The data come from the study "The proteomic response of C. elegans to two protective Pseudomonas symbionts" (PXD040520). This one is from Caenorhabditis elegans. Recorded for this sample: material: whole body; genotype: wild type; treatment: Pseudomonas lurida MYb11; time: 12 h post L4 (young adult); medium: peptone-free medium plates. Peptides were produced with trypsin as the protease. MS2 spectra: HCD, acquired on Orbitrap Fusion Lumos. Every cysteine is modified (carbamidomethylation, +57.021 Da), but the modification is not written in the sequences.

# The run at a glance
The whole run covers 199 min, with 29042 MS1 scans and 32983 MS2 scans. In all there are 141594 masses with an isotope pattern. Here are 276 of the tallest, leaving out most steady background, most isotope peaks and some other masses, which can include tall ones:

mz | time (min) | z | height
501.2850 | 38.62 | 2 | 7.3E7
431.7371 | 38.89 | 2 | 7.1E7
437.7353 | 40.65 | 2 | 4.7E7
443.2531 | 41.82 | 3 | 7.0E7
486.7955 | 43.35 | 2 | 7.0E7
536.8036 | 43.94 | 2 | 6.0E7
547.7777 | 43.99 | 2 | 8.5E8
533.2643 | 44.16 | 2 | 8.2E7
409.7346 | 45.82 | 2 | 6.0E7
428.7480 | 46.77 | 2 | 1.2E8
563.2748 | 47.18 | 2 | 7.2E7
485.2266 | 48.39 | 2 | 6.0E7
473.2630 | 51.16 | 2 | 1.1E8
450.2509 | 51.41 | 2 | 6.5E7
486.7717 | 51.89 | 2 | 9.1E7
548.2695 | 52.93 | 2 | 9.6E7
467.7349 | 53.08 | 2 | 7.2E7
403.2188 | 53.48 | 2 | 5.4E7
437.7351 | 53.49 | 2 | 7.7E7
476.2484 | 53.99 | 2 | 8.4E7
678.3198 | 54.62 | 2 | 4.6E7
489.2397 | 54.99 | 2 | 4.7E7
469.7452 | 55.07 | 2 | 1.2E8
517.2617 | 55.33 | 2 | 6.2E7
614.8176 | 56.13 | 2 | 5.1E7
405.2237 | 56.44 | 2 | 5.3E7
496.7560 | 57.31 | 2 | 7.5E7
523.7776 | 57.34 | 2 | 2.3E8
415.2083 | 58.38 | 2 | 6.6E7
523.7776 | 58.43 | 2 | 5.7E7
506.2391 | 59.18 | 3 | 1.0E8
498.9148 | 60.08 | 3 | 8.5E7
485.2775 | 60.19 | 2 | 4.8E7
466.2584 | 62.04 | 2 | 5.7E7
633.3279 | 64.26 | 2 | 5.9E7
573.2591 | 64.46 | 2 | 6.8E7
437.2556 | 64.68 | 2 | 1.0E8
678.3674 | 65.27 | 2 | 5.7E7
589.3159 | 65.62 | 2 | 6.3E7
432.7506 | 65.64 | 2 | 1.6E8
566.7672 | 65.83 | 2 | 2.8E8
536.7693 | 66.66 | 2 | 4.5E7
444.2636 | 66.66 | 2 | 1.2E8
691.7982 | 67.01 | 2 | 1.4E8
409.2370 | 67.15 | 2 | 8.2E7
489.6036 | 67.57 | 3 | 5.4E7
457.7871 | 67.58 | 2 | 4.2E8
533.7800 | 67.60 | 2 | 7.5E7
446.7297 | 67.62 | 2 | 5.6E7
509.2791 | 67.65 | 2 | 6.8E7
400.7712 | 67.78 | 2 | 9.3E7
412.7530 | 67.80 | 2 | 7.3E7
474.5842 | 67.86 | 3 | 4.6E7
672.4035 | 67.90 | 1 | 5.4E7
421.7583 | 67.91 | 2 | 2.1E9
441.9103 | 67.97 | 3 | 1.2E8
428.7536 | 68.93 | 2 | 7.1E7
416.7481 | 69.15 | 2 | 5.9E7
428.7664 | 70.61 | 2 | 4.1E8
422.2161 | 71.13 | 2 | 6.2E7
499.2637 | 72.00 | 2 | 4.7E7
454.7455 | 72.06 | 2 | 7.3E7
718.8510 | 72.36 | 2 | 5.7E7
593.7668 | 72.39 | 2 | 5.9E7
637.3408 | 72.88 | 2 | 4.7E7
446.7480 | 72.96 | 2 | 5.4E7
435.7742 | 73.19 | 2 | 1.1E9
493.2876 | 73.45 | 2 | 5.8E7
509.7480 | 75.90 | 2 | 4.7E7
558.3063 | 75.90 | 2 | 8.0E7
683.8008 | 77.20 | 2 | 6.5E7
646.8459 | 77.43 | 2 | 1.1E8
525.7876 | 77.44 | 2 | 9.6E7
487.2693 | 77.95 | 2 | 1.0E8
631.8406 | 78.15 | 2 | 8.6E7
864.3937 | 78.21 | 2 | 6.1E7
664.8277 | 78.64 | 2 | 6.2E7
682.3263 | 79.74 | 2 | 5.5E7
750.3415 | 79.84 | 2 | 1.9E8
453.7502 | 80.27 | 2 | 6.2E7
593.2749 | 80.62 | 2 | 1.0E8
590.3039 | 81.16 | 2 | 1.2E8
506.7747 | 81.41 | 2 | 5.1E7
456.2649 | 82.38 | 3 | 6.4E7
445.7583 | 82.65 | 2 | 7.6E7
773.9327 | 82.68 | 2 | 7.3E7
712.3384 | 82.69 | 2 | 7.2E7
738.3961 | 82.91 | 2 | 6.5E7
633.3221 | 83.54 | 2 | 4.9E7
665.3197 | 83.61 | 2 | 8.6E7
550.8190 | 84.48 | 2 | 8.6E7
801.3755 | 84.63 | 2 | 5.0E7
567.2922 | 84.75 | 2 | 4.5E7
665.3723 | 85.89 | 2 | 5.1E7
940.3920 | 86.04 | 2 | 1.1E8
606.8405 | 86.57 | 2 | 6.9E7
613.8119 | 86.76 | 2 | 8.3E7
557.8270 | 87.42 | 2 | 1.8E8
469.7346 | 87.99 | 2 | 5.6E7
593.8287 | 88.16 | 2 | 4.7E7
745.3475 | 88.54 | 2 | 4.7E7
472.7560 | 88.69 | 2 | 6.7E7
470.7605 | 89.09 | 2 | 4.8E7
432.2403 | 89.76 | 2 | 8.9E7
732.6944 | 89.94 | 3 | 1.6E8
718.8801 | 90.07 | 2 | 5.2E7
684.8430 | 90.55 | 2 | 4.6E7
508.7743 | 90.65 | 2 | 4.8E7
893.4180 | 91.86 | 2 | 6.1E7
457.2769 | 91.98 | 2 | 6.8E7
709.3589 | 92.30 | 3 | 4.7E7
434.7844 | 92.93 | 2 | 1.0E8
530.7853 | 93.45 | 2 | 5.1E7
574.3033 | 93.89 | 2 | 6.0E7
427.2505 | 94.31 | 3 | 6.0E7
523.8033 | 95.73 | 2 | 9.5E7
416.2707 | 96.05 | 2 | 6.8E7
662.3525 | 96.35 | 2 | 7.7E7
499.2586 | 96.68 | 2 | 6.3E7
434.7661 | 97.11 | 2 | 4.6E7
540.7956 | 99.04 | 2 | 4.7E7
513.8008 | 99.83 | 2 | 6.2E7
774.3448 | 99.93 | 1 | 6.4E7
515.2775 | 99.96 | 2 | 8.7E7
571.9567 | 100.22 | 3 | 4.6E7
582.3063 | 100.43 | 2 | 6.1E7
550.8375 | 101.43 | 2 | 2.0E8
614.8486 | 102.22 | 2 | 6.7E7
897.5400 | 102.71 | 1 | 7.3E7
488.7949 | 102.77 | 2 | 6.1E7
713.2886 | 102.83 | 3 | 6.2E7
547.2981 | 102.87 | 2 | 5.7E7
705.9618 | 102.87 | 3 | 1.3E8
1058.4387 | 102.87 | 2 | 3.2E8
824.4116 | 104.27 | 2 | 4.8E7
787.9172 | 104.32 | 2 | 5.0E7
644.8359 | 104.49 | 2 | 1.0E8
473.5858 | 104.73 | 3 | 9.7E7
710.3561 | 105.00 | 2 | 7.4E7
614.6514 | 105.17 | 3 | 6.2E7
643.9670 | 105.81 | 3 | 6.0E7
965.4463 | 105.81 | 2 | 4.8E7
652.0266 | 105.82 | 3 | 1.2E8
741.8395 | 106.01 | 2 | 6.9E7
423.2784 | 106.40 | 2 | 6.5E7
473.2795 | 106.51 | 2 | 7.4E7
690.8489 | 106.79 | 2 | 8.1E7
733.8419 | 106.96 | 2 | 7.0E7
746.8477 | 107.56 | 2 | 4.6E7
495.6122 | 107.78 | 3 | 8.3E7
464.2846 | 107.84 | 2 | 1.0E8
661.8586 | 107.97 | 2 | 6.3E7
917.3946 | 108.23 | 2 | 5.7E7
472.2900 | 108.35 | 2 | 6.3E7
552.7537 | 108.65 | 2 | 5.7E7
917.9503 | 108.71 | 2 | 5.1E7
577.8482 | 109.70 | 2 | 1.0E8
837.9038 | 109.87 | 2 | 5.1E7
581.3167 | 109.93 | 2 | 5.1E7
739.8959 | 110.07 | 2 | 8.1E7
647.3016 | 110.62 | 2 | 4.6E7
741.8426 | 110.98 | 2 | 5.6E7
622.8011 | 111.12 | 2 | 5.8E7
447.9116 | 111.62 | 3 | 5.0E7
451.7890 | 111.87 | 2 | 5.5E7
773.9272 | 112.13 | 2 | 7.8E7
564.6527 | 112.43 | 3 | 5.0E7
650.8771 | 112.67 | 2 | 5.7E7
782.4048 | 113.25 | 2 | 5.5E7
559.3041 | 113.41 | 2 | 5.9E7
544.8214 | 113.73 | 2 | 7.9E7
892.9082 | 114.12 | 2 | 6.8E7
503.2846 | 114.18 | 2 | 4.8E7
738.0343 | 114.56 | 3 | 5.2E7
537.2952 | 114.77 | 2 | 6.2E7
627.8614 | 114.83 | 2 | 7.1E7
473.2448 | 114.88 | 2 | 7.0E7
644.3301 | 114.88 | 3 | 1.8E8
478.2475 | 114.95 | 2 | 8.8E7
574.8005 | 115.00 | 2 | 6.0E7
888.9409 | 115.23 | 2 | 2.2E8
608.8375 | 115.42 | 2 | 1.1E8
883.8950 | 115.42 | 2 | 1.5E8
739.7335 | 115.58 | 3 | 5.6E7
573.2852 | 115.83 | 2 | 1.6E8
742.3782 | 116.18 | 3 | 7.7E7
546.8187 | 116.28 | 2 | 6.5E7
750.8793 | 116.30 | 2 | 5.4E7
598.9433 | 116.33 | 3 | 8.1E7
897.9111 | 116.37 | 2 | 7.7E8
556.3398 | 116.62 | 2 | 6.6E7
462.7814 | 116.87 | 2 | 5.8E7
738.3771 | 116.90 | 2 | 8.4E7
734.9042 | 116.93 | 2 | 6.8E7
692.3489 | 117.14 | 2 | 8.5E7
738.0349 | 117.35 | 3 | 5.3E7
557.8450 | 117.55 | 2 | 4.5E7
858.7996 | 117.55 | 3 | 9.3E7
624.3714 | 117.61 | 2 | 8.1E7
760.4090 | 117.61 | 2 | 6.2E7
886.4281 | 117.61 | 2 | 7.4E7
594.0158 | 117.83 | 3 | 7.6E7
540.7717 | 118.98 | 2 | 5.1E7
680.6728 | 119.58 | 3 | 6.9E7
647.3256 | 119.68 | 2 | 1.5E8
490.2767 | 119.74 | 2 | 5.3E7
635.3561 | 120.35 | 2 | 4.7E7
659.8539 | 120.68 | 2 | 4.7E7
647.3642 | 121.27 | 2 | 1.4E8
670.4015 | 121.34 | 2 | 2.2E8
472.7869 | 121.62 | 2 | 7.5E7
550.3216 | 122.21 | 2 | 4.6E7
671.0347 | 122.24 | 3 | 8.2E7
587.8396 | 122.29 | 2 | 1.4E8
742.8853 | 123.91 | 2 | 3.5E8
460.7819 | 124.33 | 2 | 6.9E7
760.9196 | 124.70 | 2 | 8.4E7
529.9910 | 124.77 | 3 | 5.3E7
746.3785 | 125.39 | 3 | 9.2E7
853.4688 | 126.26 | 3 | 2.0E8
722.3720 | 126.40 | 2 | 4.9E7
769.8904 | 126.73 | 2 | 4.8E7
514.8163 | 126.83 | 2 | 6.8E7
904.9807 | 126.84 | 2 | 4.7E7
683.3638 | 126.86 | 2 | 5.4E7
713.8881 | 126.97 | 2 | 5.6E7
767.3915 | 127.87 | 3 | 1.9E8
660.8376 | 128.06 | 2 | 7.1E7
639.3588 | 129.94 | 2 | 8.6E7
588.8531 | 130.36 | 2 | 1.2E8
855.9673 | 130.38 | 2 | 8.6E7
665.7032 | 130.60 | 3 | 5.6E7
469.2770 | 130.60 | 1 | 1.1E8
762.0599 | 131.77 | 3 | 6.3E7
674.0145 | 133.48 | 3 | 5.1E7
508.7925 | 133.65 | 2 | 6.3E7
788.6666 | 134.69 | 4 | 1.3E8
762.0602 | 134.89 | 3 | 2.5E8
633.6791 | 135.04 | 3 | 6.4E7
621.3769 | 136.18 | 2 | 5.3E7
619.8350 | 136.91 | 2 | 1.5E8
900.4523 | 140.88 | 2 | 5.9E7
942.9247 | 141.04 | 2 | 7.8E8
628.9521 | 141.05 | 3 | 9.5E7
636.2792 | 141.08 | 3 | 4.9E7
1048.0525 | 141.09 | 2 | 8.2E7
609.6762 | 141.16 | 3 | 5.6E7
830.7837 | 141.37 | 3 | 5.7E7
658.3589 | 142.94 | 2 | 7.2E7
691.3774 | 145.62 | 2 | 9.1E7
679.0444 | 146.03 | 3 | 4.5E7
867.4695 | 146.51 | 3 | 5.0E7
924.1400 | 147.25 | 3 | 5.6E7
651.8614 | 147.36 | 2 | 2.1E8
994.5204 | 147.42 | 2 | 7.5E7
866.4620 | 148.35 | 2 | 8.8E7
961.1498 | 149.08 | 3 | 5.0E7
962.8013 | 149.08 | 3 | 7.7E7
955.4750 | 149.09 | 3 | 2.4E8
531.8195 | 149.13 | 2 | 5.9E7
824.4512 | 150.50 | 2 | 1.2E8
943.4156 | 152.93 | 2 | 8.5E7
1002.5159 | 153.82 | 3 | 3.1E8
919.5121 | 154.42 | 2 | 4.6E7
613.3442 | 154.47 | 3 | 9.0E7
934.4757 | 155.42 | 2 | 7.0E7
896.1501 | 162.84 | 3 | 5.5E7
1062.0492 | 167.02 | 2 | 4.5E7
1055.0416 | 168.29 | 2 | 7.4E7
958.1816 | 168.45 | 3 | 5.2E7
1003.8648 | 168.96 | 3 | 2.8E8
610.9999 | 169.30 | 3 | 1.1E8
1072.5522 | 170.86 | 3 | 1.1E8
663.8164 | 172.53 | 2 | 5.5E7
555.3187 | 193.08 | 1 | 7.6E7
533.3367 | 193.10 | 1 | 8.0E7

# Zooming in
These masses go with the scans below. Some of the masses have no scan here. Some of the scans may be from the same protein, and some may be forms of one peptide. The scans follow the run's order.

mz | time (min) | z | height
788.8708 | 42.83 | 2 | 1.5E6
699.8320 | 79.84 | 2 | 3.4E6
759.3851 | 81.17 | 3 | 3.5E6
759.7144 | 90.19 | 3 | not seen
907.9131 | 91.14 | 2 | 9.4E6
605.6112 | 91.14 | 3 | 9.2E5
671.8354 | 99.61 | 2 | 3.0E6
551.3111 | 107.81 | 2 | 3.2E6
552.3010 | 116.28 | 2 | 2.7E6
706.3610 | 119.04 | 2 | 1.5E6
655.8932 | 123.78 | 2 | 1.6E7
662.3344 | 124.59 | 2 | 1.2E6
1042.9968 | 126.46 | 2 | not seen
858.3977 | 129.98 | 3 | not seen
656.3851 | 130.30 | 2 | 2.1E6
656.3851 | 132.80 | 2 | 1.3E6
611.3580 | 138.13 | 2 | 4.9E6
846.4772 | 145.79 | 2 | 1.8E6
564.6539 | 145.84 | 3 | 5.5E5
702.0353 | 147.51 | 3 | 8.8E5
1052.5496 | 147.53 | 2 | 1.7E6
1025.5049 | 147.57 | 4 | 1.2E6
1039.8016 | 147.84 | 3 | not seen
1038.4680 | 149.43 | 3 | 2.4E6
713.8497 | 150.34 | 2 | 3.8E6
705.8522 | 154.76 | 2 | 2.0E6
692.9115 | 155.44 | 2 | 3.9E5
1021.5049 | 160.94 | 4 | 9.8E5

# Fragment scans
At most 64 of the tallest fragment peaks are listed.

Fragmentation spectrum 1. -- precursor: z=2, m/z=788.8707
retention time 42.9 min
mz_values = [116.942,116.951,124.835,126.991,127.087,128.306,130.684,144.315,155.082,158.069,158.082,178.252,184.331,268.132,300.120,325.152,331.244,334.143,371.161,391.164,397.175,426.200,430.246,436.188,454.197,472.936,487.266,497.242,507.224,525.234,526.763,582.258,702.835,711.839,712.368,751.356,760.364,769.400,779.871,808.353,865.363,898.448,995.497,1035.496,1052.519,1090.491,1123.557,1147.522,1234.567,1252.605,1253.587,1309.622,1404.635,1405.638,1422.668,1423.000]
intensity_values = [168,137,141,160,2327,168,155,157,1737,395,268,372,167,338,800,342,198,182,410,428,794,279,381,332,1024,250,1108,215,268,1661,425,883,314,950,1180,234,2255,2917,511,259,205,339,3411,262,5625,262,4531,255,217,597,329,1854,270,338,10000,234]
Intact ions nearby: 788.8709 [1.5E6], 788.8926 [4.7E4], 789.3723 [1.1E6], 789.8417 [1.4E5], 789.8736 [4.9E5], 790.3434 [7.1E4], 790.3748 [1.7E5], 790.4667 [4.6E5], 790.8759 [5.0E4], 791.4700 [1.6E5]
Top candidate: GPP[Oxidation]GEAGPEGPQGPTGR, 90%
Source protein: Cuticle collagen rol-6 (rol-6, P20784)
Peak assignments:
- 127.087: a2
- 155.082: b2
- 268.132: b3
- 300.120: int. P[Oxidation]GE
- 325.152: b4
- 371.161: int. P[Oxidation]GEA
- 397.175: int. PP[Oxidation]GE
- 426.200: a5
- 430.246: y4
- 436.188: b5-H2O
- 454.197: b5
- 487.266: y5
- 497.242: a6
- 507.224: b6-H2O
- 525.234: b6
- 526.763: y11^2
- 582.258: b7
- 702.835: y15-H2O^2
- 711.839: y15^2
- 751.356: y16-H2O^2
- 760.364: y16^2
- 769.400: y8
- 779.871: precursor-H2O^2
- 808.353: b9
- 898.448: y9
- 995.497: y10
- 1035.496: y11-NH3
- 1052.519: y11
- 1090.491: b12
- 1123.557: y12
- 1147.522: b13
- 1252.605: y13
- 1309.622: y14
- 1405.638: y15-NH3
- 1422.668: y15

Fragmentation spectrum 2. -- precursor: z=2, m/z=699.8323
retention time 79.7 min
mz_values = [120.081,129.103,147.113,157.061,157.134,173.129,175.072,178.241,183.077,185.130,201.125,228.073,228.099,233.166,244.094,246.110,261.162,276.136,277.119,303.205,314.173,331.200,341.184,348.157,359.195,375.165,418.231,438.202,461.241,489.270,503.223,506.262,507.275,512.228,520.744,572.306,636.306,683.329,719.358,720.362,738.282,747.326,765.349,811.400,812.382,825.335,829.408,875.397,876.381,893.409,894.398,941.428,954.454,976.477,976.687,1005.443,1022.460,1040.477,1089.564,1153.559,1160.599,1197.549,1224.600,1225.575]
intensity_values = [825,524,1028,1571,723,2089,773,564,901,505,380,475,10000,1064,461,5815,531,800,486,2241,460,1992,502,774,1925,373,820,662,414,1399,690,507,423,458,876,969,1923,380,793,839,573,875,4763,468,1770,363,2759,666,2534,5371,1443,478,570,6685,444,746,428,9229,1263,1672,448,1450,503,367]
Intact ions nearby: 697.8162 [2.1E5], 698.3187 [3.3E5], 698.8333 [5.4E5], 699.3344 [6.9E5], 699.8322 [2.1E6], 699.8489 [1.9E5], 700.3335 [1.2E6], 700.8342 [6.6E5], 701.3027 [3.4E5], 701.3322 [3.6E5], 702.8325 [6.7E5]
Top candidate: SSALFQEM[Oxidation]ADGVK, 99%
Source protein: SCP2 domain-containing protein (dhs-28, Q21481)
Peak assignments:
- 120.081: immonium F
- 129.103: y1-H2O
- 147.113: y1
- 157.061: b2-H2O
- 157.134: int. AL-CO
- 175.072: b2
- 185.130: int. AL
- 228.099: b3-H2O
- 233.166: int. LF-CO
- 244.094: int. ADG
- 246.110: b3
- 261.162: int. LF
- 276.136: int. FQ
- 303.205: y3
- 331.200: a4
- 341.184: b4-H2O
- 359.195: b4
- 418.231: y4
- 438.202: y8-H2O^2
- 489.270: y5
- 506.262: b5
- 512.228: y9-NH3^2
- 520.744: y9^2
- 572.306: y6-CH4SO
- 636.306: y6
- 765.349: y7
- 829.408: y8-CH4SO
- 875.397: y8-H2O
- 876.381: y8-NH3
- 893.409: y8
- 976.477: y9-CH4SO
- 1022.460: y9-H2O
- 1040.477: y9
- 1089.564: y10-CH4SO
- 1153.559: y10
- 1160.599: y11-CH4SO
- 1224.600: y11

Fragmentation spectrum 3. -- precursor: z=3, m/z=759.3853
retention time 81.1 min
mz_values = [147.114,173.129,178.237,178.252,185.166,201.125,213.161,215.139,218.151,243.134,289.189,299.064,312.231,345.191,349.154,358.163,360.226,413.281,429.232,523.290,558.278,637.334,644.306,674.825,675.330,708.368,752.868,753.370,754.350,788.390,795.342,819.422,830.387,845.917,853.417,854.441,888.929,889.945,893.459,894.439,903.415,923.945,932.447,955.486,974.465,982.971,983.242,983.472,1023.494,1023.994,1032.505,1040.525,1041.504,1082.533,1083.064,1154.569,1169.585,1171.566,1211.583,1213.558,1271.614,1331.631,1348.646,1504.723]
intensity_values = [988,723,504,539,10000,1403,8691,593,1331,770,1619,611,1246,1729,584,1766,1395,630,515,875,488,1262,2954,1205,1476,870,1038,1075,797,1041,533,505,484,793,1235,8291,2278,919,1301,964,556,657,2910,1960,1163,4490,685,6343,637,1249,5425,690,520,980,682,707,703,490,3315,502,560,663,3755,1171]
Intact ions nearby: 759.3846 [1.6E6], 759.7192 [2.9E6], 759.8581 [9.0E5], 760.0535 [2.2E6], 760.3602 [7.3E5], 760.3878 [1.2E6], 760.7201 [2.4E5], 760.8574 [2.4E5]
Top candidate: IVVTSSNAGVHGNFGQANYAAAK, 99%
Source protein: SCP2 domain-containing protein (dhs-28, Q21481)
Peak assignments:
- 147.114: y1
- 185.166: a2
- 201.125: y2-NH3
- 213.161: b2
- 218.151: y2
- 289.189: y3
- 312.231: b3
- 349.154: int. ANY
- 360.226: y4
- 413.281: b4
- 523.290: y5
- 637.334: y6
- 674.825: y13^2
- 675.330: y13^2 M+1
- 708.368: y7
- 752.868: y15^2
- 753.370: y15^2 M+1
- 788.390: y16^2
- 888.929: y18^2
- 893.459: y9
- 932.447: y19^2
- 974.465: y20-NH3^2
- 982.971: y20^2
- 983.472: y20^2 M+1
- 1023.494: y10-NH3
- 1023.994: y21-NH3^2
- 1032.505: y21^2
- 1040.525: y10
- 1154.569: y11
- 1211.583: y12
- 1331.631: y13-NH3
- 1348.646: y13
- 1504.723: y15

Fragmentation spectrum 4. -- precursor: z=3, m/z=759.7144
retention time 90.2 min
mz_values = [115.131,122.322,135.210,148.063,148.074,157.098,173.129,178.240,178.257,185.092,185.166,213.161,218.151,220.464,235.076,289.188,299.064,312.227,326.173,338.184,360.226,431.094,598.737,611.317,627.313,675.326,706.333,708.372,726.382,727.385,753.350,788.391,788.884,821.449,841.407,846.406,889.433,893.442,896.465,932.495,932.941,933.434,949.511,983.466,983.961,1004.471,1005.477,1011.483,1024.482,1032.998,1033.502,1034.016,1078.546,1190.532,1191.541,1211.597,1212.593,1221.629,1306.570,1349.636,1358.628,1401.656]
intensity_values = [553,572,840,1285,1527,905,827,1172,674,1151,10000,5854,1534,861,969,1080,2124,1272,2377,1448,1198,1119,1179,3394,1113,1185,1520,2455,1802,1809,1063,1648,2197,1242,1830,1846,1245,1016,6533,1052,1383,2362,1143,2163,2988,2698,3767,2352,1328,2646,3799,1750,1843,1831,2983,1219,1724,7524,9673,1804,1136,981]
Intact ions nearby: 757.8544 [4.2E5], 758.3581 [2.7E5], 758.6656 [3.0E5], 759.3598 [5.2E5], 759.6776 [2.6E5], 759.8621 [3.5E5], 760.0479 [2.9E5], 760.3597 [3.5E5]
Relative to scan 3, this peptide measures about 0.99 Da heavier. The peaks in common include that scan's b2, b3, y2, y3, y4, y7 and y9. Shifted by that mass, divided by the ion's charge: that scan's y12 to 1212.593, y13 to 1349.636, y13^2 to 675.326, y16^2 to 788.884, y18^2 to 889.433.
Top candidate: IVVTSSNAGVHGN[Deamidated]FGQANYAAAK, 60%; alternatively IVVTSSN[Deamidated]AGVHGNFGQANYAAAK, 15%
Same sequence; the site is what is uncertain.
Source protein: SCP2 domain-containing protein (dhs-28, Q21481), if the peptide is right
Peak assignments, taking the likeliest candidate:
- 185.166: a2
- 213.161: b2
- 218.151: y2
- 289.188: y3
- 312.227: b3
- 360.226: y4
- 675.326: y13^2
- 708.372: y7
- 788.884: y16^2
- 889.433: y18^2
- 893.442: y9
- 932.941: y19^2
- 983.466: y20^2
- 983.961: y20^2 M+1
- 1024.482: y21-NH3^2
- 1032.998: y21^2
- 1033.502: y21^2 M+1
- 1212.593: y12
- 1349.636: y13

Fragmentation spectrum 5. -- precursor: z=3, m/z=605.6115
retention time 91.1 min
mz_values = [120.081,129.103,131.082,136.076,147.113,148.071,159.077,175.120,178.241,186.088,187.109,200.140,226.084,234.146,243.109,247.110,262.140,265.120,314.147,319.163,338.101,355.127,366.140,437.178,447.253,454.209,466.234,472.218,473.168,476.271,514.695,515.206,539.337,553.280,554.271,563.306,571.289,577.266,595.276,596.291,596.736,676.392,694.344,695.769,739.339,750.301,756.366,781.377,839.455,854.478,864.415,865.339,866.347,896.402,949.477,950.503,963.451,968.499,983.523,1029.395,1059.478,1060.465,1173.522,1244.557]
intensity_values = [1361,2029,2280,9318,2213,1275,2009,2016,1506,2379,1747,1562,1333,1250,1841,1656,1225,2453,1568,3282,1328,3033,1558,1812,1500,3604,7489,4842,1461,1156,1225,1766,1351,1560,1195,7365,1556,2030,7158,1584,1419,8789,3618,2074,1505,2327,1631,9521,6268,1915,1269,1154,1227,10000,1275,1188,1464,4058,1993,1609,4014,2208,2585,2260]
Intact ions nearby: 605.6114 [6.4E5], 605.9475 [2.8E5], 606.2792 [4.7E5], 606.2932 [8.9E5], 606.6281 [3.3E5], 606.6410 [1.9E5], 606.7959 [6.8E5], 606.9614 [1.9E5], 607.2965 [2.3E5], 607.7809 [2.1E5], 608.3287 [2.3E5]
Top candidate: SAGGQAVANYDSVEFGDK, 99%
Source protein: SCP2 domain-containing protein (dhs-28, Q21481)
Peak assignments:
- 120.081: immonium F
- 129.103: y1-H2O
- 131.082: a2
- 136.076: immonium Y
- 147.113: y1
- 159.077: b2
- 186.088: int. GQ
- 187.109: int. SV
- 243.109: int. GGQ
- 262.140: y2
- 314.147: int. AGGQ
- 319.163: y3
- 454.209: b6-H2O
- 466.234: y4
- 472.218: b6
- 553.280: b7-H2O
- 571.289: b7
- 577.266: y5-H2O
- 595.276: y5
- 694.344: y6
- 739.339: b9-NH3
- 756.366: b9
- 781.377: y7
- 864.415: y17^2
- 896.402: y8
- 1059.478: y9
- 1173.522: y10
- 1244.557: y11
Probable second peptide in the scan: ENEYLSELSK, 2+, precursor 606.29. Ions: y2 234.146, y4 476.271, y5 563.306, y6 676.392, y7 839.455, y8 968.499

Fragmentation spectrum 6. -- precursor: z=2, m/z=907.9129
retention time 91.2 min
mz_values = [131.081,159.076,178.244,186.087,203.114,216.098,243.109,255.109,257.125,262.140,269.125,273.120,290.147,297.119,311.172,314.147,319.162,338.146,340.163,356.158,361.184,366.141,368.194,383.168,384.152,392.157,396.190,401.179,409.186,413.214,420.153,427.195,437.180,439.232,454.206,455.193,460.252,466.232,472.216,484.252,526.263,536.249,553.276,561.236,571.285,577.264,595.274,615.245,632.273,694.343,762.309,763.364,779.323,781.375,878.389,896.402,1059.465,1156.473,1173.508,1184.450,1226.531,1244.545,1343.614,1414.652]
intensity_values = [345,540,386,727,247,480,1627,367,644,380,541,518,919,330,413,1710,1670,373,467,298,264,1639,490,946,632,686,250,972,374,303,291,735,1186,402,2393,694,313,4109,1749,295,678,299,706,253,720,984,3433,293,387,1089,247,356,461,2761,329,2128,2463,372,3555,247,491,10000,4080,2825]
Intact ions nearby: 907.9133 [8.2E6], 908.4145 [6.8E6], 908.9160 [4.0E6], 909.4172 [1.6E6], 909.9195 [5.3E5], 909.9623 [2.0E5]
Same neutral mass as scan 5, at another charge and at about the same time. Shared peaks include scan 5's y4, y5, y6, y7, y8, y9, y10 and y11.
Top candidate: SAGGQAVANYDSVEFGDK, 99%
Source protein: SCP2 domain-containing protein (dhs-28, Q21481)
Peak assignments:
- 131.081: a2
- 159.076: b2
- 186.087: int. GQ
- 216.098: b3
- 243.109: int. GGQ
- 255.109: b4-H2O
- 257.125: int. GQA
- 262.140: y2
- 273.120: b4
- 314.147: int. AGGQ
- 319.162: y3
- 383.168: b5-H2O
- 384.152: b5-NH3
- 401.179: b5
- 454.206: b6-H2O
- 455.193: b6-NH3
- 466.232: y4
- 472.216: b6
- 553.276: b7-H2O
- 571.285: b7
- 577.264: y5-H2O
- 595.274: y5
- 694.343: y6
- 763.364: y7-H2O
- 781.375: y7
- 878.389: y8-H2O
- 896.402: y8
- 1059.465: y9
- 1156.473: y10-NH3
- 1173.508: y10
- 1226.531: y11-H2O
- 1244.545: y11
- 1343.614: y12
- 1414.652: y13

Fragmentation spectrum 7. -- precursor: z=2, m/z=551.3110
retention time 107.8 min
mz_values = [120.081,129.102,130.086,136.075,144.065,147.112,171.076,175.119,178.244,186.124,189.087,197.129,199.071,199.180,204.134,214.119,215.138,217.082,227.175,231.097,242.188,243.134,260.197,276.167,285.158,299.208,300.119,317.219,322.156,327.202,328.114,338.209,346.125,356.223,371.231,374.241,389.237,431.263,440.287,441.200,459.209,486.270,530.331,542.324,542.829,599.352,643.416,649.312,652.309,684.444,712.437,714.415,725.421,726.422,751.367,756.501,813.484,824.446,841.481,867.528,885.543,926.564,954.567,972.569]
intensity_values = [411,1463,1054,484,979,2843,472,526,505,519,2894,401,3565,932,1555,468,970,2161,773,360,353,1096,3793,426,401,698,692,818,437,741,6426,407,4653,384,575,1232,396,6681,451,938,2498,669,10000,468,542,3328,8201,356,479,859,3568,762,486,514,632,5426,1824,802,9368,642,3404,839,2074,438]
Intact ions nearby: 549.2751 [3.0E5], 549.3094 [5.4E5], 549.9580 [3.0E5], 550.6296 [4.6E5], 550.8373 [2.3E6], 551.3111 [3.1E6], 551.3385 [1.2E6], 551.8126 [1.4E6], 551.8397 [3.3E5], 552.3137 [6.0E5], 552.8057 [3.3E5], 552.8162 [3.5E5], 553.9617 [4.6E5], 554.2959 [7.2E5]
Top candidate: DTELIVGGLGK, 99%
Source protein: Apyrase apy-1 (apy-1, Q19202)
Peak assignments:
- 129.102: y1-H2O
- 130.086: y1-NH3
- 147.112: y1
- 186.124: y2-H2O
- 189.087: a2
- 199.071: b2-H2O
- 199.180: int. LI-CO
- 204.134: y2
- 214.119: int. VGG
- 215.138: int. EL-CO
- 217.082: b2
- 227.175: int. LI
- 231.097: int. TE
- 243.134: int. EL
- 285.158: int. GGLG
- 299.208: y3-H2O
- 317.219: y3
- 327.202: int. IVGG
- 328.114: b3-H2O
- 346.125: b3
- 374.241: y4
- 431.263: y5
- 441.200: b4-H2O
- 459.209: b4
- 530.331: y6
- 643.416: y7
- 756.501: y8
- 867.528: y9-H2O
- 885.543: y9

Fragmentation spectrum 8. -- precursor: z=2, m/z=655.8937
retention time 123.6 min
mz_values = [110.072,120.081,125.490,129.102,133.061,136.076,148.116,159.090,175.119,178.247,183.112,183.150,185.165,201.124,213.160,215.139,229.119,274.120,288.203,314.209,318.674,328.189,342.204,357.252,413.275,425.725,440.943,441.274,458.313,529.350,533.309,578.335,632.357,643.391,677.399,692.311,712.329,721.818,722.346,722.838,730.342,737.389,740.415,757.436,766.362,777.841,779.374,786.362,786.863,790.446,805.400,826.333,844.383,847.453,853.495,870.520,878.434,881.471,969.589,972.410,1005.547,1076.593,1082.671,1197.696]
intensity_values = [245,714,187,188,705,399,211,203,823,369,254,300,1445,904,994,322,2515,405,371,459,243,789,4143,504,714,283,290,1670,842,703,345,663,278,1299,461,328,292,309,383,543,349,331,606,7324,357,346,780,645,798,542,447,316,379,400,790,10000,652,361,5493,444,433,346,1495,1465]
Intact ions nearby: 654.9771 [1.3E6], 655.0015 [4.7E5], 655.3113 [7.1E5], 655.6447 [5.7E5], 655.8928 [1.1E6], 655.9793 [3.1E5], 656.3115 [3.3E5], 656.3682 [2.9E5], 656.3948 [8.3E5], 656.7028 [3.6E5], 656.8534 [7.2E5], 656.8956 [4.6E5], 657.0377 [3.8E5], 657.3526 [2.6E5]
Top candidate: IDIVINNAGILR, 99%
Source protein: SCP2 domain-containing protein (dhs-28, Q21481)
Peak assignments:
- 175.119: y1
- 185.165: int. IV-CO
- 201.124: a2
- 213.160: int. IV
- 229.119: b2
- 288.203: y2
- 314.209: a3
- 328.189: int. DIV
- 342.204: b3
- 413.275: a4
- 441.274: b4
- 458.313: y4
- 529.350: y5
- 643.391: y6
- 740.415: y7-NH3
- 757.436: y7
- 853.495: y8-NH3
- 870.520: y8
- 969.589: y9
- 1082.671: y10
- 1197.696: y11

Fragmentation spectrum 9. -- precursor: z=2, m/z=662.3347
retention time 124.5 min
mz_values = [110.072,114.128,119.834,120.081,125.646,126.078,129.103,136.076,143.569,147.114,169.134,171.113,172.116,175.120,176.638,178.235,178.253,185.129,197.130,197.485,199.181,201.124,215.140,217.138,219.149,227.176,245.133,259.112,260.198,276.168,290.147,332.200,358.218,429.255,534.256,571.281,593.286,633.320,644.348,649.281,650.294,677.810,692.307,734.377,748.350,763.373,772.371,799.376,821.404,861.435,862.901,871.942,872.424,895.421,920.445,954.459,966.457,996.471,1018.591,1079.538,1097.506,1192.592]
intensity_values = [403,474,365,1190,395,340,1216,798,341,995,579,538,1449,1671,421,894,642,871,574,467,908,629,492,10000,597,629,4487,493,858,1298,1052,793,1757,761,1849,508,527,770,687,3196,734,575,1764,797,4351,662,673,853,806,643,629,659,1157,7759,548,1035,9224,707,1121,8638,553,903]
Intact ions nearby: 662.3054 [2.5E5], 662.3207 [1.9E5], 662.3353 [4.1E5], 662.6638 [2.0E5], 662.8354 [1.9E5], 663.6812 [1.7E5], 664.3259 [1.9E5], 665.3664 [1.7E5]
Top candidate: MILAFVDEETR, 99%
Source protein: Calsequestrin (csq-1, Q20203)
Peak assignments:
- 120.081: immonium F
- 175.120: y1
- 185.129: int. LA
- 199.181: int. IL-CO
- 217.138: a2
- 227.176: int. IL
- 245.133: b2
- 276.168: y2
- 332.200: int. LAF
- 358.218: b3
- 429.255: b4
- 534.256: y4
- 649.281: y5
- 748.350: y6
- 895.421: y7
- 966.457: y8
- 1079.538: y9

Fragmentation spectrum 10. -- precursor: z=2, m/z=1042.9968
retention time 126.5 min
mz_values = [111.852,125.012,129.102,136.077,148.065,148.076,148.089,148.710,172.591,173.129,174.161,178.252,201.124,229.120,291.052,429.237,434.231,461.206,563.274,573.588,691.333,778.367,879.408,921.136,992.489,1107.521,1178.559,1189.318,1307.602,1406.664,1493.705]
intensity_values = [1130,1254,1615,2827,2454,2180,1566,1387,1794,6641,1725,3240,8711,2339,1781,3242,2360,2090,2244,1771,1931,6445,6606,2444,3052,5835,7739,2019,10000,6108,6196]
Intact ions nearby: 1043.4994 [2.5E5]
Top candidate: SILDYSVEADITSQEATDK, 99%
Source protein: Proline dehydrogenase 1, mitochondrial (prdh-1, O45228)
Peak assignments:
- 129.102: y1-H2O
- 136.077: immonium Y
- 173.129: a2
- 201.124: b2
- 229.120: int. LD
- 429.237: b4
- 434.231: y4
- 563.274: y5
- 691.333: y6
- 778.367: y7
- 879.408: y8
- 992.489: y9
- 1107.521: y10
- 1178.559: y11
- 1307.602: y12
- 1406.664: y13
- 1493.705: y14

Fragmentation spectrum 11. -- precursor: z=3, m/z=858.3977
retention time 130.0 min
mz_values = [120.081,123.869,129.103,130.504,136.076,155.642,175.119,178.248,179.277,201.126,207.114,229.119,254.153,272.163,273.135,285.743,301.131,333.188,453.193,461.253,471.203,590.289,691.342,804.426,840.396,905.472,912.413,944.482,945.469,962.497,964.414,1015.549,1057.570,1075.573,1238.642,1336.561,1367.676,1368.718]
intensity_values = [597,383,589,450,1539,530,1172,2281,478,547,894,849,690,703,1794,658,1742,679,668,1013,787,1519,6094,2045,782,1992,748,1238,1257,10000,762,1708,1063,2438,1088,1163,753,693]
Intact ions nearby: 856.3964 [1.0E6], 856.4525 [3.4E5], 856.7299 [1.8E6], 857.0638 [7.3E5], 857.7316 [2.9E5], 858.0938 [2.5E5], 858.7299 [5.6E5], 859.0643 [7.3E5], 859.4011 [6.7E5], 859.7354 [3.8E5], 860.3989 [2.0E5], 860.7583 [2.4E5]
Top candidate: NWSTITNM[Oxidation]NGAEYIGTITEQSAR, 90%
Source protein: SCP2 domain-containing protein (dhs-28, Q21481)
Peak assignments:
- 136.076: immonium Y
- 175.119: y1
- 254.153: int. IGT-H2O
- 272.163: int. IGT
- 273.135: a2
- 301.131: b2
- 333.188: y3
- 461.253: y4
- 471.203: b4-H2O
- 590.289: y5
- 691.342: y6
- 804.426: y7
- 905.472: y8
- 944.482: y9-H2O
- 945.469: y9-NH3
- 962.497: y9
- 964.414: b8
- 1057.570: y10-H2O
- 1075.573: y10
- 1238.642: y11
- 1367.676: y12

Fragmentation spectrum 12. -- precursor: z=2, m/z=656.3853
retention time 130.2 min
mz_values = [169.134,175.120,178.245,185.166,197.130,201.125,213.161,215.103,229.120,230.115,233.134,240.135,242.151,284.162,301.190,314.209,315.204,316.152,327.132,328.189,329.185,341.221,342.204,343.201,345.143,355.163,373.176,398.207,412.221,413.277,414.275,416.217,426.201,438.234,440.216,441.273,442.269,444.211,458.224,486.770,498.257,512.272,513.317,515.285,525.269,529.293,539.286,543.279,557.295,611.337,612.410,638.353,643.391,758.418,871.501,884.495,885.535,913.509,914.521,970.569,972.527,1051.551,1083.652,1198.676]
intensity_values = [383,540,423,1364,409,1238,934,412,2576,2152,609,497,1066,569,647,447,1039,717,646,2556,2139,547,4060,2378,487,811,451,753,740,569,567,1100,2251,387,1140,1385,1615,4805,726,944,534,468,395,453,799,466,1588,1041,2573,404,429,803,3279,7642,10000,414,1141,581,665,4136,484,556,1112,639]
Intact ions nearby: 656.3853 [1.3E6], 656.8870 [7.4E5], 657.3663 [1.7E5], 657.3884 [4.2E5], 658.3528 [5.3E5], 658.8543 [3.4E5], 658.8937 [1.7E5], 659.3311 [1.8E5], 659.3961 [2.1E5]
Relative to scan 8, this peptide measures about 0.98 Da heavier. Recurring here: scan 8's b2, b3, b4, y1 and y6. Moved by the same mass: scan 8's y7 to 758.418, y8 to 871.501, y9 to 970.569, y10 to 1083.652, y11 to 1198.676.
Top candidate: IDIVIN[Deamidated]NAGILR, 98%
Source protein: SCP2 domain-containing protein (dhs-28, Q21481)
Peak assignments:
- 175.120: y1
- 185.166: int. IV-CO
- 201.125: a2
- 213.161: int. IV
- 229.120: b2
- 242.151: int. AGI
- 314.209: a3
- 328.189: int. DIV
- 342.204: b3
- 413.277: a4
- 441.273: b4
- 643.391: y6
- 758.418: y7
- 871.501: y8
- 970.569: y9
- 1083.652: y10
- 1198.676: y11

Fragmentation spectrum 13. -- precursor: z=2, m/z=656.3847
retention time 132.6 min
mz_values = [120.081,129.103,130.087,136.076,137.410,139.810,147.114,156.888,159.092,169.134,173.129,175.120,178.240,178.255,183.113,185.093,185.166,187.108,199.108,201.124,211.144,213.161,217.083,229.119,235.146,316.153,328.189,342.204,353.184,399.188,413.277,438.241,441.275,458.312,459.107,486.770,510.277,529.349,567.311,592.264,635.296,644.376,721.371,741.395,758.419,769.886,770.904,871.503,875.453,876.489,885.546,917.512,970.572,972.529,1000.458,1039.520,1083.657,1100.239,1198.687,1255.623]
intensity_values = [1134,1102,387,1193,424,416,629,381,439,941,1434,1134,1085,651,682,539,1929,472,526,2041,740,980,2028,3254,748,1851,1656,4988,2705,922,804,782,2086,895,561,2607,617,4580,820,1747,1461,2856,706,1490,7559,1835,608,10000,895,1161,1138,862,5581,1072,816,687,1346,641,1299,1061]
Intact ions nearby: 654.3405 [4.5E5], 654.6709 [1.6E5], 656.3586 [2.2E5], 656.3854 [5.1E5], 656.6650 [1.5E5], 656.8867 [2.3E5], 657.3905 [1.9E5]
The same precursor as scan 12, but 2 min later. A modification may sit on another residue here, which would move the fragments between the two sites. The peaks in common include that scan's b3, b4, y1, y7, y8, y9, y10 and y11.
Top candidate: IDIVINN[Deamidated]AGILR, 99%
Source protein: SCP2 domain-containing protein (dhs-28, Q21481)
Peak assignments:
- 175.120: y1
- 185.166: int. IV-CO
- 201.124: a2
- 213.161: int. IV
- 229.119: b2
- 328.189: int. DIV
- 342.204: b3
- 413.277: a4
- 441.275: b4
- 458.312: y4
- 529.349: y5
- 644.376: y6
- 741.395: y7-NH3
- 758.419: y7
- 871.503: y8
- 970.572: y9
- 1083.657: y10
- 1198.687: y11

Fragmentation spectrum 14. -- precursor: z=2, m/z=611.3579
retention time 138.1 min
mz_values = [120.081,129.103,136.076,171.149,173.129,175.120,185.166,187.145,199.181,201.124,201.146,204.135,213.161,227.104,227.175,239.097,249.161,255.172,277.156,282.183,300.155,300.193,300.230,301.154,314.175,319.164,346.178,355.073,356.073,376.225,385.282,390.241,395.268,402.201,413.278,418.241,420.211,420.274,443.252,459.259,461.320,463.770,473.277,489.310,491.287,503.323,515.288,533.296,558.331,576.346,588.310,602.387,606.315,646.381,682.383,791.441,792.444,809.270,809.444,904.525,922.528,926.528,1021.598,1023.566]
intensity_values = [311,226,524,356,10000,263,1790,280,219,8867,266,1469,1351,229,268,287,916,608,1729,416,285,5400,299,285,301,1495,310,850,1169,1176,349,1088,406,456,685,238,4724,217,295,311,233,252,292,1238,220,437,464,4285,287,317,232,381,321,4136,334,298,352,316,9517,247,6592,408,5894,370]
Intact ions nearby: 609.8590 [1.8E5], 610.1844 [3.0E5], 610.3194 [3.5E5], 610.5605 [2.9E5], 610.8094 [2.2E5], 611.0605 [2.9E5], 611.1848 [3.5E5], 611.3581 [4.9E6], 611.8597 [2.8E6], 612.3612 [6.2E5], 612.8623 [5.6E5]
Top candidate: SIVLYIITDGK, 99%
Source protein: SCP2 domain-containing protein (dhs-28, Q21481)
Peak assignments:
- 129.103: y1-H2O
- 136.076: immonium Y
- 173.129: a2
- 185.166: int. IV-CO
- 199.181: int. II-CO
- 201.124: b2
- 204.135: y2
- 213.161: int. IV
- 227.175: int. II
- 249.161: int. LY-CO
- 277.156: int. LY
- 282.183: b3-H2O
- 300.193: b3
- 301.154: y3-H2O
- 319.164: y3
- 376.225: int. VLY
- 385.282: a4
- 390.241: int. LYI
- 395.268: b4-H2O
- 402.201: y4-H2O
- 413.278: b4
- 420.211: y4
- 443.252: int. IITD
- 489.310: int. IVLY
- 491.287: int. YIIT
- 503.323: int. LYII
- 515.288: y5-H2O
- 533.296: y5
- 558.331: b5-H2O
- 576.346: b5
- 646.381: y6
- 791.441: y7-H2O
- 809.444: y7
- 904.525: y8-H2O
- 922.528: y8
- 1021.598: y9

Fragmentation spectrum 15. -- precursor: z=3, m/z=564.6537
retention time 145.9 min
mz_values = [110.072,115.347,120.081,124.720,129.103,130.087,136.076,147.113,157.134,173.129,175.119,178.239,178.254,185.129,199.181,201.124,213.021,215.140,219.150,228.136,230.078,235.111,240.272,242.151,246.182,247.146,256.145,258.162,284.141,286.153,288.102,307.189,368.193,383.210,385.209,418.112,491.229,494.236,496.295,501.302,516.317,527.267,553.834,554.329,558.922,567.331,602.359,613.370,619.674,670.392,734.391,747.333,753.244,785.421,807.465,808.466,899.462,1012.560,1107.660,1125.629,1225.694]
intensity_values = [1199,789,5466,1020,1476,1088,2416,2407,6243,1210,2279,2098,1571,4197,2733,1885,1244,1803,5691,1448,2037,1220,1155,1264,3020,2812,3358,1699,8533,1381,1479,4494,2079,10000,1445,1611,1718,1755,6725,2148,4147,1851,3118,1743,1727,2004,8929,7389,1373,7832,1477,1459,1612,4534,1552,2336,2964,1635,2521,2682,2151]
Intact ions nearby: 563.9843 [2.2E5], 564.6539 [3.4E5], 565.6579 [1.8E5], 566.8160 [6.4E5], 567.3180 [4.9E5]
Top candidate: ALPWVLLNDGPGNVVK, 99%
Source protein: Apyrase apy-1 (apy-1, Q19202)
Peak assignments:
- 129.103: y1-H2O
- 130.087: y1-NH3
- 147.113: y1
- 157.134: a2
- 173.129: y3^2
- 185.129: b2
- 246.182: y2
- 307.189: y6^2
- 368.193: int. PGNV
- 383.210: int. PWV
- 496.295: int. LPWV
- 516.317: y5
- 567.331: b5
- 613.370: y6
- 670.392: y7
- 785.421: y8
- 899.462: y9
- 1125.629: y11

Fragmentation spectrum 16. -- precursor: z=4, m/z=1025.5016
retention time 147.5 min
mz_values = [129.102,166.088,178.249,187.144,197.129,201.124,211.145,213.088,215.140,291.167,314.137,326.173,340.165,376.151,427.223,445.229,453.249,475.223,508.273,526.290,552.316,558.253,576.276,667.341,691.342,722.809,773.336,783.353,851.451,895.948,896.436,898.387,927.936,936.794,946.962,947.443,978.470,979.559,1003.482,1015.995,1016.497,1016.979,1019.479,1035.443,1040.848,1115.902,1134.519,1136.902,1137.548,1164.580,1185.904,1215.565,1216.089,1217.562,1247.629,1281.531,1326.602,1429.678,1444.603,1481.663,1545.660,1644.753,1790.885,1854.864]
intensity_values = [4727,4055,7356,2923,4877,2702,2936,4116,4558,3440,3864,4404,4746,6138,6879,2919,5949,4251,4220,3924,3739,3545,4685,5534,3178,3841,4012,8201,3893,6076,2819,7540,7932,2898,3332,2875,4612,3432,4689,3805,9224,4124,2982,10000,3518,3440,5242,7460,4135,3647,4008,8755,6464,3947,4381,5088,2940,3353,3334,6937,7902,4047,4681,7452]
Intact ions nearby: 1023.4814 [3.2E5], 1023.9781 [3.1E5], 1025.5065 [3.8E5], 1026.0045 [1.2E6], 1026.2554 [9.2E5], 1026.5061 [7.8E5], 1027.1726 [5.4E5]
Top candidate: LTETVM[Oxidation]PQNLVDALKPDYVTPLVTYM[Oxidation]VHDSFEESGK, 90%
Source protein: SCP2 domain-containing protein (dhs-28, Q21481)
Peak assignments:
- 129.102: y1-H2O
- 187.144: a2
- 197.129: b2-H2O
- 201.124: int. TV
- 211.145: int. PL
- 213.088: int. PD
- 215.140: b2
- 291.167: y3
- 326.173: b3-H2O
- 340.165: int. PQN
- 376.151: int. PDY
- 427.223: b4-H2O
- 445.229: b4
- 453.249: int. PQNL
- 475.223: int. PDYV
- 526.290: b5-H2O
- 552.316: int. PQNLV
- 667.341: int. PQNLVD
- 691.342: b6
- 722.809: y12^2
- 773.336: y13^2
- 783.353: y7
- 898.387: y8
- 927.936: y16^2
- 978.470: y17^2
- 1019.479: y18-NH3^2
- 1035.443: y9
- 1134.519: y10
- 1136.902: y30^3
- 1185.904: y31^3
- 1215.565: y21^2
- 1281.531: y11
- 1444.603: y12
- 1481.663: y13-CH4SO
- 1545.660: y13
- 1644.753: y14
- 1854.864: y16

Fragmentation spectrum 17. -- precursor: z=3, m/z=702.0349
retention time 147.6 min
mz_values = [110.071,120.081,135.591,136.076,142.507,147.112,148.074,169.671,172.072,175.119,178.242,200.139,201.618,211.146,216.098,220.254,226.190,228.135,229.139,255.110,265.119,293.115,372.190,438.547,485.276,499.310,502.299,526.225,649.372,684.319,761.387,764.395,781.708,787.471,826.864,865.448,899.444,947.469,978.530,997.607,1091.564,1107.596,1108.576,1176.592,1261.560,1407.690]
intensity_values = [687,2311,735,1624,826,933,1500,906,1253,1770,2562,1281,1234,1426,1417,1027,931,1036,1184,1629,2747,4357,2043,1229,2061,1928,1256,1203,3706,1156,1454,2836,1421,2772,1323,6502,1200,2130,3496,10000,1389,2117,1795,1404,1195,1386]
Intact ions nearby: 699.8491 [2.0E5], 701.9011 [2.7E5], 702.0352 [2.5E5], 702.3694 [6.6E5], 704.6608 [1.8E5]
Top candidate: GTNVLVIGNEELTDFEVVR, 99%
Source protein: Apyrase apy-1 (apy-1, Q19202)
Peak assignments:
- 120.081: immonium F
- 175.119: y1
- 255.110: b3-H2O
- 372.190: b4
- 485.276: b5
- 502.299: y4
- 649.372: y5
- 764.395: y6
- 865.448: y7
- 978.530: y8
- 1108.576: b11-H2O
- 1407.690: y12

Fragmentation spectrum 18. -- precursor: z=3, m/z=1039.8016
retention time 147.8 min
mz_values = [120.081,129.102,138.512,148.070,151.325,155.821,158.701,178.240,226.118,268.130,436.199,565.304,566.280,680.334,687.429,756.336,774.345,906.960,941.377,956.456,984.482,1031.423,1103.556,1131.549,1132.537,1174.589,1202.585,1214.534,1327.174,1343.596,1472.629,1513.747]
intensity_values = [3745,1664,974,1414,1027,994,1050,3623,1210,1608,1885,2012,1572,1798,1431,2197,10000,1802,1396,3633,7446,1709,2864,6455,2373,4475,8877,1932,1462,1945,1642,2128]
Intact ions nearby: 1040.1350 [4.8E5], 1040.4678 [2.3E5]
Top candidate: RPFEEDPLFAPTSADTEEEFEDW[Trp->Kynurenin]VEK, 40%
Source protein: Calsequestrin (csq-1, Q20203), if the peptide is right
Peak assignments:
- 120.081: immonium F
- 129.102: y1-H2O
- 436.199: b7^2
- 565.304: y4
- 566.280: b9^2
- 680.334: y5
- 756.336: b6-H2O
- 774.345: b6
- 984.482: b8
- 1103.556: a9
- 1131.549: b9
- 1174.589: a10
- 1202.585: b10
- 1214.534: y9
- 1472.629: y25-NH3^2

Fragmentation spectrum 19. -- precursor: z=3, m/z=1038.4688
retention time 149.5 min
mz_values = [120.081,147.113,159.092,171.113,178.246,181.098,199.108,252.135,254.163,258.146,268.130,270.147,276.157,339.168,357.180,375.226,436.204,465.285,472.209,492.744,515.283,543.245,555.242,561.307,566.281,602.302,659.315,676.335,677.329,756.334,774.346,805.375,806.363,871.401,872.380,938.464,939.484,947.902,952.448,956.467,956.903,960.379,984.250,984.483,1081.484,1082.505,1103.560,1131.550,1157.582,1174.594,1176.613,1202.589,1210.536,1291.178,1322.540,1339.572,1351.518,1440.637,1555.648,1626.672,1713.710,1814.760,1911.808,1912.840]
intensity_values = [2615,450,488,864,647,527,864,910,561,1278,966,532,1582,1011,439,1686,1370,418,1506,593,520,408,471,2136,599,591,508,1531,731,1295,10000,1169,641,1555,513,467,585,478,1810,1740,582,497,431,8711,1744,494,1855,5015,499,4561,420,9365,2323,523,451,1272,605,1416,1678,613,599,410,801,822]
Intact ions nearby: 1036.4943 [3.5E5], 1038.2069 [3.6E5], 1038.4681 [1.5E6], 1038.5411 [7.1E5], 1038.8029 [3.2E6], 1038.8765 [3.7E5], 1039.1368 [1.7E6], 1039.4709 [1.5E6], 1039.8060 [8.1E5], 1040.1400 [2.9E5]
Top candidate: RPFEEDPLFAPTSADTEEEFEDWVEK, 99%
Source protein: Calsequestrin (csq-1, Q20203)
Peak assignments:
- 120.081: immonium F
- 147.113: y1
- 159.092: immonium W
- 171.113: int. PT-CO
- 181.098: int. PT-H2O
- 199.108: int. PT
- 252.135: int. APT-H2O
- 254.163: b2
- 258.146: y2-H2O
- 270.147: int. APT
- 276.157: y2
- 357.180: int. APTS
- 375.226: y3
- 436.204: b7^2
- 472.209: int. PTSAD
- 492.744: b8^2
- 561.307: y4
- 566.281: b9^2
- 659.315: b5
- 676.335: y5
- 756.334: b6-H2O
- 774.346: b6
- 805.375: y6
- 871.401: b7
- 947.902: y16-NH3^2
- 952.448: y7
- 984.483: b8
- 1081.484: y8
- 1103.560: a9
- 1131.550: b9
- 1174.594: a10
- 1202.589: b10
- 1210.536: y9
- 1322.540: y10-NH3
- 1339.572: y10
- 1440.637: y11
- 1555.648: y12
- 1626.672: y13
- 1713.710: y14
- 1814.760: y15
- 1911.808: y16

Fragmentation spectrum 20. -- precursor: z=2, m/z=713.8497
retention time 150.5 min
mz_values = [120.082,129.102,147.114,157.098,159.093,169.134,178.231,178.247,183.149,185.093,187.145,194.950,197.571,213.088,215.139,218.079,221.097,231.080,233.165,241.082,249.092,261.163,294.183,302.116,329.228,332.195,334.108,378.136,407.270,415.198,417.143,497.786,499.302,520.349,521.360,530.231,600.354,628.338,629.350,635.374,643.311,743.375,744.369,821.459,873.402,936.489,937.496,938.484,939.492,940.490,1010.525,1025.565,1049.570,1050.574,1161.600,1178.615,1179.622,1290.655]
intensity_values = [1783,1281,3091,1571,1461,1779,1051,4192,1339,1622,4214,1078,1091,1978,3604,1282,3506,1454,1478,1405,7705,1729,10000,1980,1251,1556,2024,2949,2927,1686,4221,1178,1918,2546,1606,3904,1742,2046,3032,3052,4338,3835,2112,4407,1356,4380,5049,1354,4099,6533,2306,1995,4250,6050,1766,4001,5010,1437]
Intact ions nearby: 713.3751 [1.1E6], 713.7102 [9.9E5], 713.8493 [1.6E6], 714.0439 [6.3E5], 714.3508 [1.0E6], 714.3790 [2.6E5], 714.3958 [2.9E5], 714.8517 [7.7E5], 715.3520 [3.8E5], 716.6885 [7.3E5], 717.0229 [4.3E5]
Top candidate: M[Oxidation]TELDWDLIFK, 99%
Source protein: SCP2 domain-containing protein (dhs-28, Q21481)
Peak assignments:
- 120.082: immonium F
- 129.102: y1-H2O
- 147.114: y1
- 159.093: immonium W
- 185.093: b2-CH4SO
- 221.097: a2
- 231.080: b2-H2O
- 249.092: b2
- 294.183: y2
- 378.136: b3
- 407.270: y3
- 415.198: int. LDW
- 417.143: int. DWD
- 520.349: y4
- 530.231: int. LDWD
- 635.374: y5
- 821.459: y6
- 936.489: y7
- 937.496: y7 M+1
- 1049.570: y8
- 1178.615: y9
- 1179.622: y9 M+1

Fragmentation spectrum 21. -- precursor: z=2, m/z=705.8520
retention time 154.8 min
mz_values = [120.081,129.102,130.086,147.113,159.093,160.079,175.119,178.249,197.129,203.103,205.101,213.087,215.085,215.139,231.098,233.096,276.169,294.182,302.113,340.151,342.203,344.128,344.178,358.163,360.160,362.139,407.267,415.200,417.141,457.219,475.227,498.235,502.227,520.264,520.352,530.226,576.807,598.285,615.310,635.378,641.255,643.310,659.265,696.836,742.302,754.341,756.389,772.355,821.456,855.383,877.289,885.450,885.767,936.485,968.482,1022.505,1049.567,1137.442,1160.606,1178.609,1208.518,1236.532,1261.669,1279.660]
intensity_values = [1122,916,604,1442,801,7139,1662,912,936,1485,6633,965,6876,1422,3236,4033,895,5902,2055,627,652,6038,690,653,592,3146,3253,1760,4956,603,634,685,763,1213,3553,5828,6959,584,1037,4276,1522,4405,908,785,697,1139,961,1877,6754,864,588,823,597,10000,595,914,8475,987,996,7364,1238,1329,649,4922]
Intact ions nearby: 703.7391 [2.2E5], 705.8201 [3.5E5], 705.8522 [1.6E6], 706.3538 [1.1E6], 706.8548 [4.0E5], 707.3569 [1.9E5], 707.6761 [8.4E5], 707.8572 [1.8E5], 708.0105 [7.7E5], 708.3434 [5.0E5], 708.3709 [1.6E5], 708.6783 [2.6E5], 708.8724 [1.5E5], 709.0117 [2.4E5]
Relative to scan 20, this peptide measures about 16.00 Da lighter. Recurring here: that scan's y2, y3, y4, y5, y6, y7, y8 and y9. Moved by the same mass: that scan's b2 to 233.096, b3 to 362.139.
Top candidate: MTELDWDLIFK, 99%
Source protein: SCP2 domain-containing protein (dhs-28, Q21481)
Peak assignments:
- 120.081: immonium F
- 129.102: y1-H2O
- 130.086: y1-NH3
- 147.113: y1
- 159.093: immonium W
- 203.103: int. TE-CO
- 205.101: a2
- 213.087: int. TE-H2O
- 215.085: b2-H2O
- 231.098: int. TE
- 233.096: b2
- 276.169: y2-H2O
- 294.182: y2
- 302.113: int. DW
- 340.151: int. ELD-H2O
- 342.203: int. DLI
- 344.128: b3-H2O
- 358.163: int. ELD
- 362.139: b3
- 407.267: y3
- 415.200: int. LDW
- 417.141: int. DWD
- 475.227: b4
- 520.352: y4
- 530.226: int. LDWD
- 635.378: y5
- 821.456: y6
- 936.485: y7
- 1049.567: y8
- 1160.606: y9-H2O
- 1178.609: y9
- 1279.660: y10

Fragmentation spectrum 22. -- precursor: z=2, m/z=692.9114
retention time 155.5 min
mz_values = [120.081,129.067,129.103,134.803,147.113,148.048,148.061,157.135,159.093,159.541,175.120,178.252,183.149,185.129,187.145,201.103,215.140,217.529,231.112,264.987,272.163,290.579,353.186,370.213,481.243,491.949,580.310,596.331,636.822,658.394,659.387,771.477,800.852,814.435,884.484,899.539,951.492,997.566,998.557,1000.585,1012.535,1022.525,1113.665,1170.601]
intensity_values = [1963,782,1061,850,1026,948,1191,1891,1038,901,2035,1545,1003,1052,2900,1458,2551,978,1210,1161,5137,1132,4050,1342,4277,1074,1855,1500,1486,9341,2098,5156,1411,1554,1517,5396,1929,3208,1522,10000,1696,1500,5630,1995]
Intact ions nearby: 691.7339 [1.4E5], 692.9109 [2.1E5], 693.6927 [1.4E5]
Top candidate: TGILTQIGALLER, 99%
Source protein: ABC transporter domain-containing protein (wht-2, P90746)
Peak assignments:
- 129.067: int. GA
- 157.135: int. AL-CO
- 175.120: y1
- 185.129: int. AL
- 187.145: int. LT-CO
- 215.140: int. LT
- 272.163: b3
- 370.213: int. QIGA
- 658.394: y6
- 771.477: y7
- 899.539: y8
- 1000.585: y9
- 1113.665: y10

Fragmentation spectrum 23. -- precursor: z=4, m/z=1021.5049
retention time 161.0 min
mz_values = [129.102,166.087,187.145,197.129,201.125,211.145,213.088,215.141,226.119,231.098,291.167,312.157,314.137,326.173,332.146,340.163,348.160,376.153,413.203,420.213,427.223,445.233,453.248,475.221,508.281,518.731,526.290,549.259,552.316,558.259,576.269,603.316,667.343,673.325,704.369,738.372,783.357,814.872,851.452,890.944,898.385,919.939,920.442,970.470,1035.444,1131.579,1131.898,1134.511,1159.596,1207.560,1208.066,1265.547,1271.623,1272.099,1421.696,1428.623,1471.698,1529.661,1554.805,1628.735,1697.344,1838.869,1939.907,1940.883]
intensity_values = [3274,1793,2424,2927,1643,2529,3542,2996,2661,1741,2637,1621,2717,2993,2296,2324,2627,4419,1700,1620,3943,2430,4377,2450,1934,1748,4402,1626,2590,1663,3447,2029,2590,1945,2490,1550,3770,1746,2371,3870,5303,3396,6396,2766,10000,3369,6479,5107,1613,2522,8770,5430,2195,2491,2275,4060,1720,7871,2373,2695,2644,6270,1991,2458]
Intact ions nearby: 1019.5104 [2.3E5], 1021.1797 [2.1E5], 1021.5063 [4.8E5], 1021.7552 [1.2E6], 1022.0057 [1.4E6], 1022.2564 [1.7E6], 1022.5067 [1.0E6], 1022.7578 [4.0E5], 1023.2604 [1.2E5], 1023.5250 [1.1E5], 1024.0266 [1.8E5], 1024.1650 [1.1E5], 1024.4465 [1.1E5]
Against scan 16, this peptide measures about 15.99 Da lighter. Recurring here: scan 16's b2, b4, y3, y7, y8, y9 and y10. Moved by the same mass: scan 16's y11 to 1265.547, y12 to 1428.623, y13 to 1529.661, y14 to 1628.735, y16 to 1838.869.
Top candidate: LTETVM[Oxidation]PQNLVDALKPDYVTPLVTYMVHDSFEESGK, 99%
Source protein: SCP2 domain-containing protein (dhs-28, Q21481)
Peak assignments:
- 129.102: y1-H2O
- 187.145: a2
- 197.129: b2-H2O
- 201.125: int. TV
- 211.145: int. PL
- 213.088: int. PD
- 215.141: b2
- 226.119: int. PQ
- 231.098: int. TE
- 291.167: y3
- 314.137: int. TET-H2O
- 326.173: b3-H2O
- 332.146: int. TET
- 340.163: int. PQN
- 348.160: int. TVM[Oxidation]
- 376.153: int. PDY
- 420.213: y4
- 427.223: b4-H2O
- 445.233: b4
- 453.248: int. PQNL
- 475.221: int. PDYV
- 526.290: b5-H2O
- 549.259: y5
- 552.316: int. PQNLV
- 576.269: int. PDYVT
- 667.343: int. PQNLVD
- 673.325: b6-H2O
- 783.357: y7
- 814.872: y14^2
- 898.385: y8
- 919.939: y16^2
- 920.442: y16^2 M+1
- 970.470: y17^2
- 1035.444: y9
- 1131.579: y30^3
- 1134.511: y10
- 1207.560: y21^2
- 1265.547: y11
- 1271.623: y22^2
- 1428.623: y12
- 1529.661: y13
- 1628.735: y14
- 1838.869: y16
- 1939.907: y17

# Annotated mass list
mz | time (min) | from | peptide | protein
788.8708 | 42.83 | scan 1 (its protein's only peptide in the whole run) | GPP[Oxidation]GEAGPEGPQGPTGR | rol-6 (rests on one peptide)
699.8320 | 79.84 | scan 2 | SSALFQEM[Oxidation]ADGVK | dhs-28
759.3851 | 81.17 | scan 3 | IVVTSSNAGVHGNFGQANYAAAK | dhs-28
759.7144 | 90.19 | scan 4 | IVVTSSNAGVHGN[Deamidated]FGQANYAAAK (uncertain) | dhs-28, if the peptide is right
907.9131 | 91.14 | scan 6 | SAGGQAVANYDSVEFGDK | dhs-28
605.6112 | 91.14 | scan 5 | SAGGQAVANYDSVEFGDK | dhs-28
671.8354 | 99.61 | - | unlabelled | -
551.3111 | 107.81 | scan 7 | DTELIVGGLGK | apy-1
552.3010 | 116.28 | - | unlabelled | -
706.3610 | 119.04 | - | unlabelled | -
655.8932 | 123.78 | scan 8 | IDIVINNAGILR | dhs-28
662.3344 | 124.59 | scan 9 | MILAFVDEETR | csq-1
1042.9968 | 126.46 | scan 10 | SILDYSVEADITSQEATDK | prdh-1
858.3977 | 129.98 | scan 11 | NWSTITNM[Oxidation]NGAEYIGTITEQSAR | dhs-28
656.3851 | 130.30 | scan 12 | IDIVIN[Deamidated]NAGILR | dhs-28
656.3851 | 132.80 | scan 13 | IDIVINN[Deamidated]AGILR | dhs-28
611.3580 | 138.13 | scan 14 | SIVLYIITDGK | dhs-28
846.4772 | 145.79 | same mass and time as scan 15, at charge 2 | ALPWVLLNDGPGNVVK | apy-1
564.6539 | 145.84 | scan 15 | ALPWVLLNDGPGNVVK | apy-1
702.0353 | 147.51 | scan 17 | GTNVLVIGNEELTDFEVVR | apy-1
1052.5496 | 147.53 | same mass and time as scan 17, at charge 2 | GTNVLVIGNEELTDFEVVR | apy-1
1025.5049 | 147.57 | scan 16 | LTETVM[Oxidation]PQNLVDALKPDYVTPLVTYM[Oxidation]VHDSFEESGK | dhs-28
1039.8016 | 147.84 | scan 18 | RPFEEDPLFAPTSADTEEEFEDW[Trp->Kynurenin]VEK (only a guess) | csq-1, if the peptide is right
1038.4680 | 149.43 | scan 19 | RPFEEDPLFAPTSADTEEEFEDWVEK | csq-1
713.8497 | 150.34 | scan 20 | M[Oxidation]TELDWDLIFK | dhs-28
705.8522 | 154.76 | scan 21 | MTELDWDLIFK | dhs-28
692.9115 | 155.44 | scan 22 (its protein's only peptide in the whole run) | TGILTQIGALLER | wht-2 (rests on one peptide)
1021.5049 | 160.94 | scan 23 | LTETVM[Oxidation]PQNLVDALKPDYVTPLVTYMVHDSFEESGK | dhs-28

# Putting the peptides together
- Scans 2, 3, 5, 6, 8, 11, 12, 13, 14, 16, 20, 21 and 23: 8 peptides of SCP2 domain-containing protein (dhs-28, Q21481). These scans cover residues 62-79, 91-102, 109-119, 144-166, 198-233, 266-288, 321-333 and 344-354 of its 436 residues. Scan 4 may belong here too.
- Scans 7, 15 and 17: 3 peptides of Apyrase apy-1 (apy-1, Q19202). These scans cover residues 146-161, 172-182 and 267-285 of its 355 residues.
- Scans 9 and 19: 2 peptides of Calsequestrin (csq-1, Q20203). These scans cover residues 227-252 and 279-289 of its 417 residues. Scan 18 may belong here too.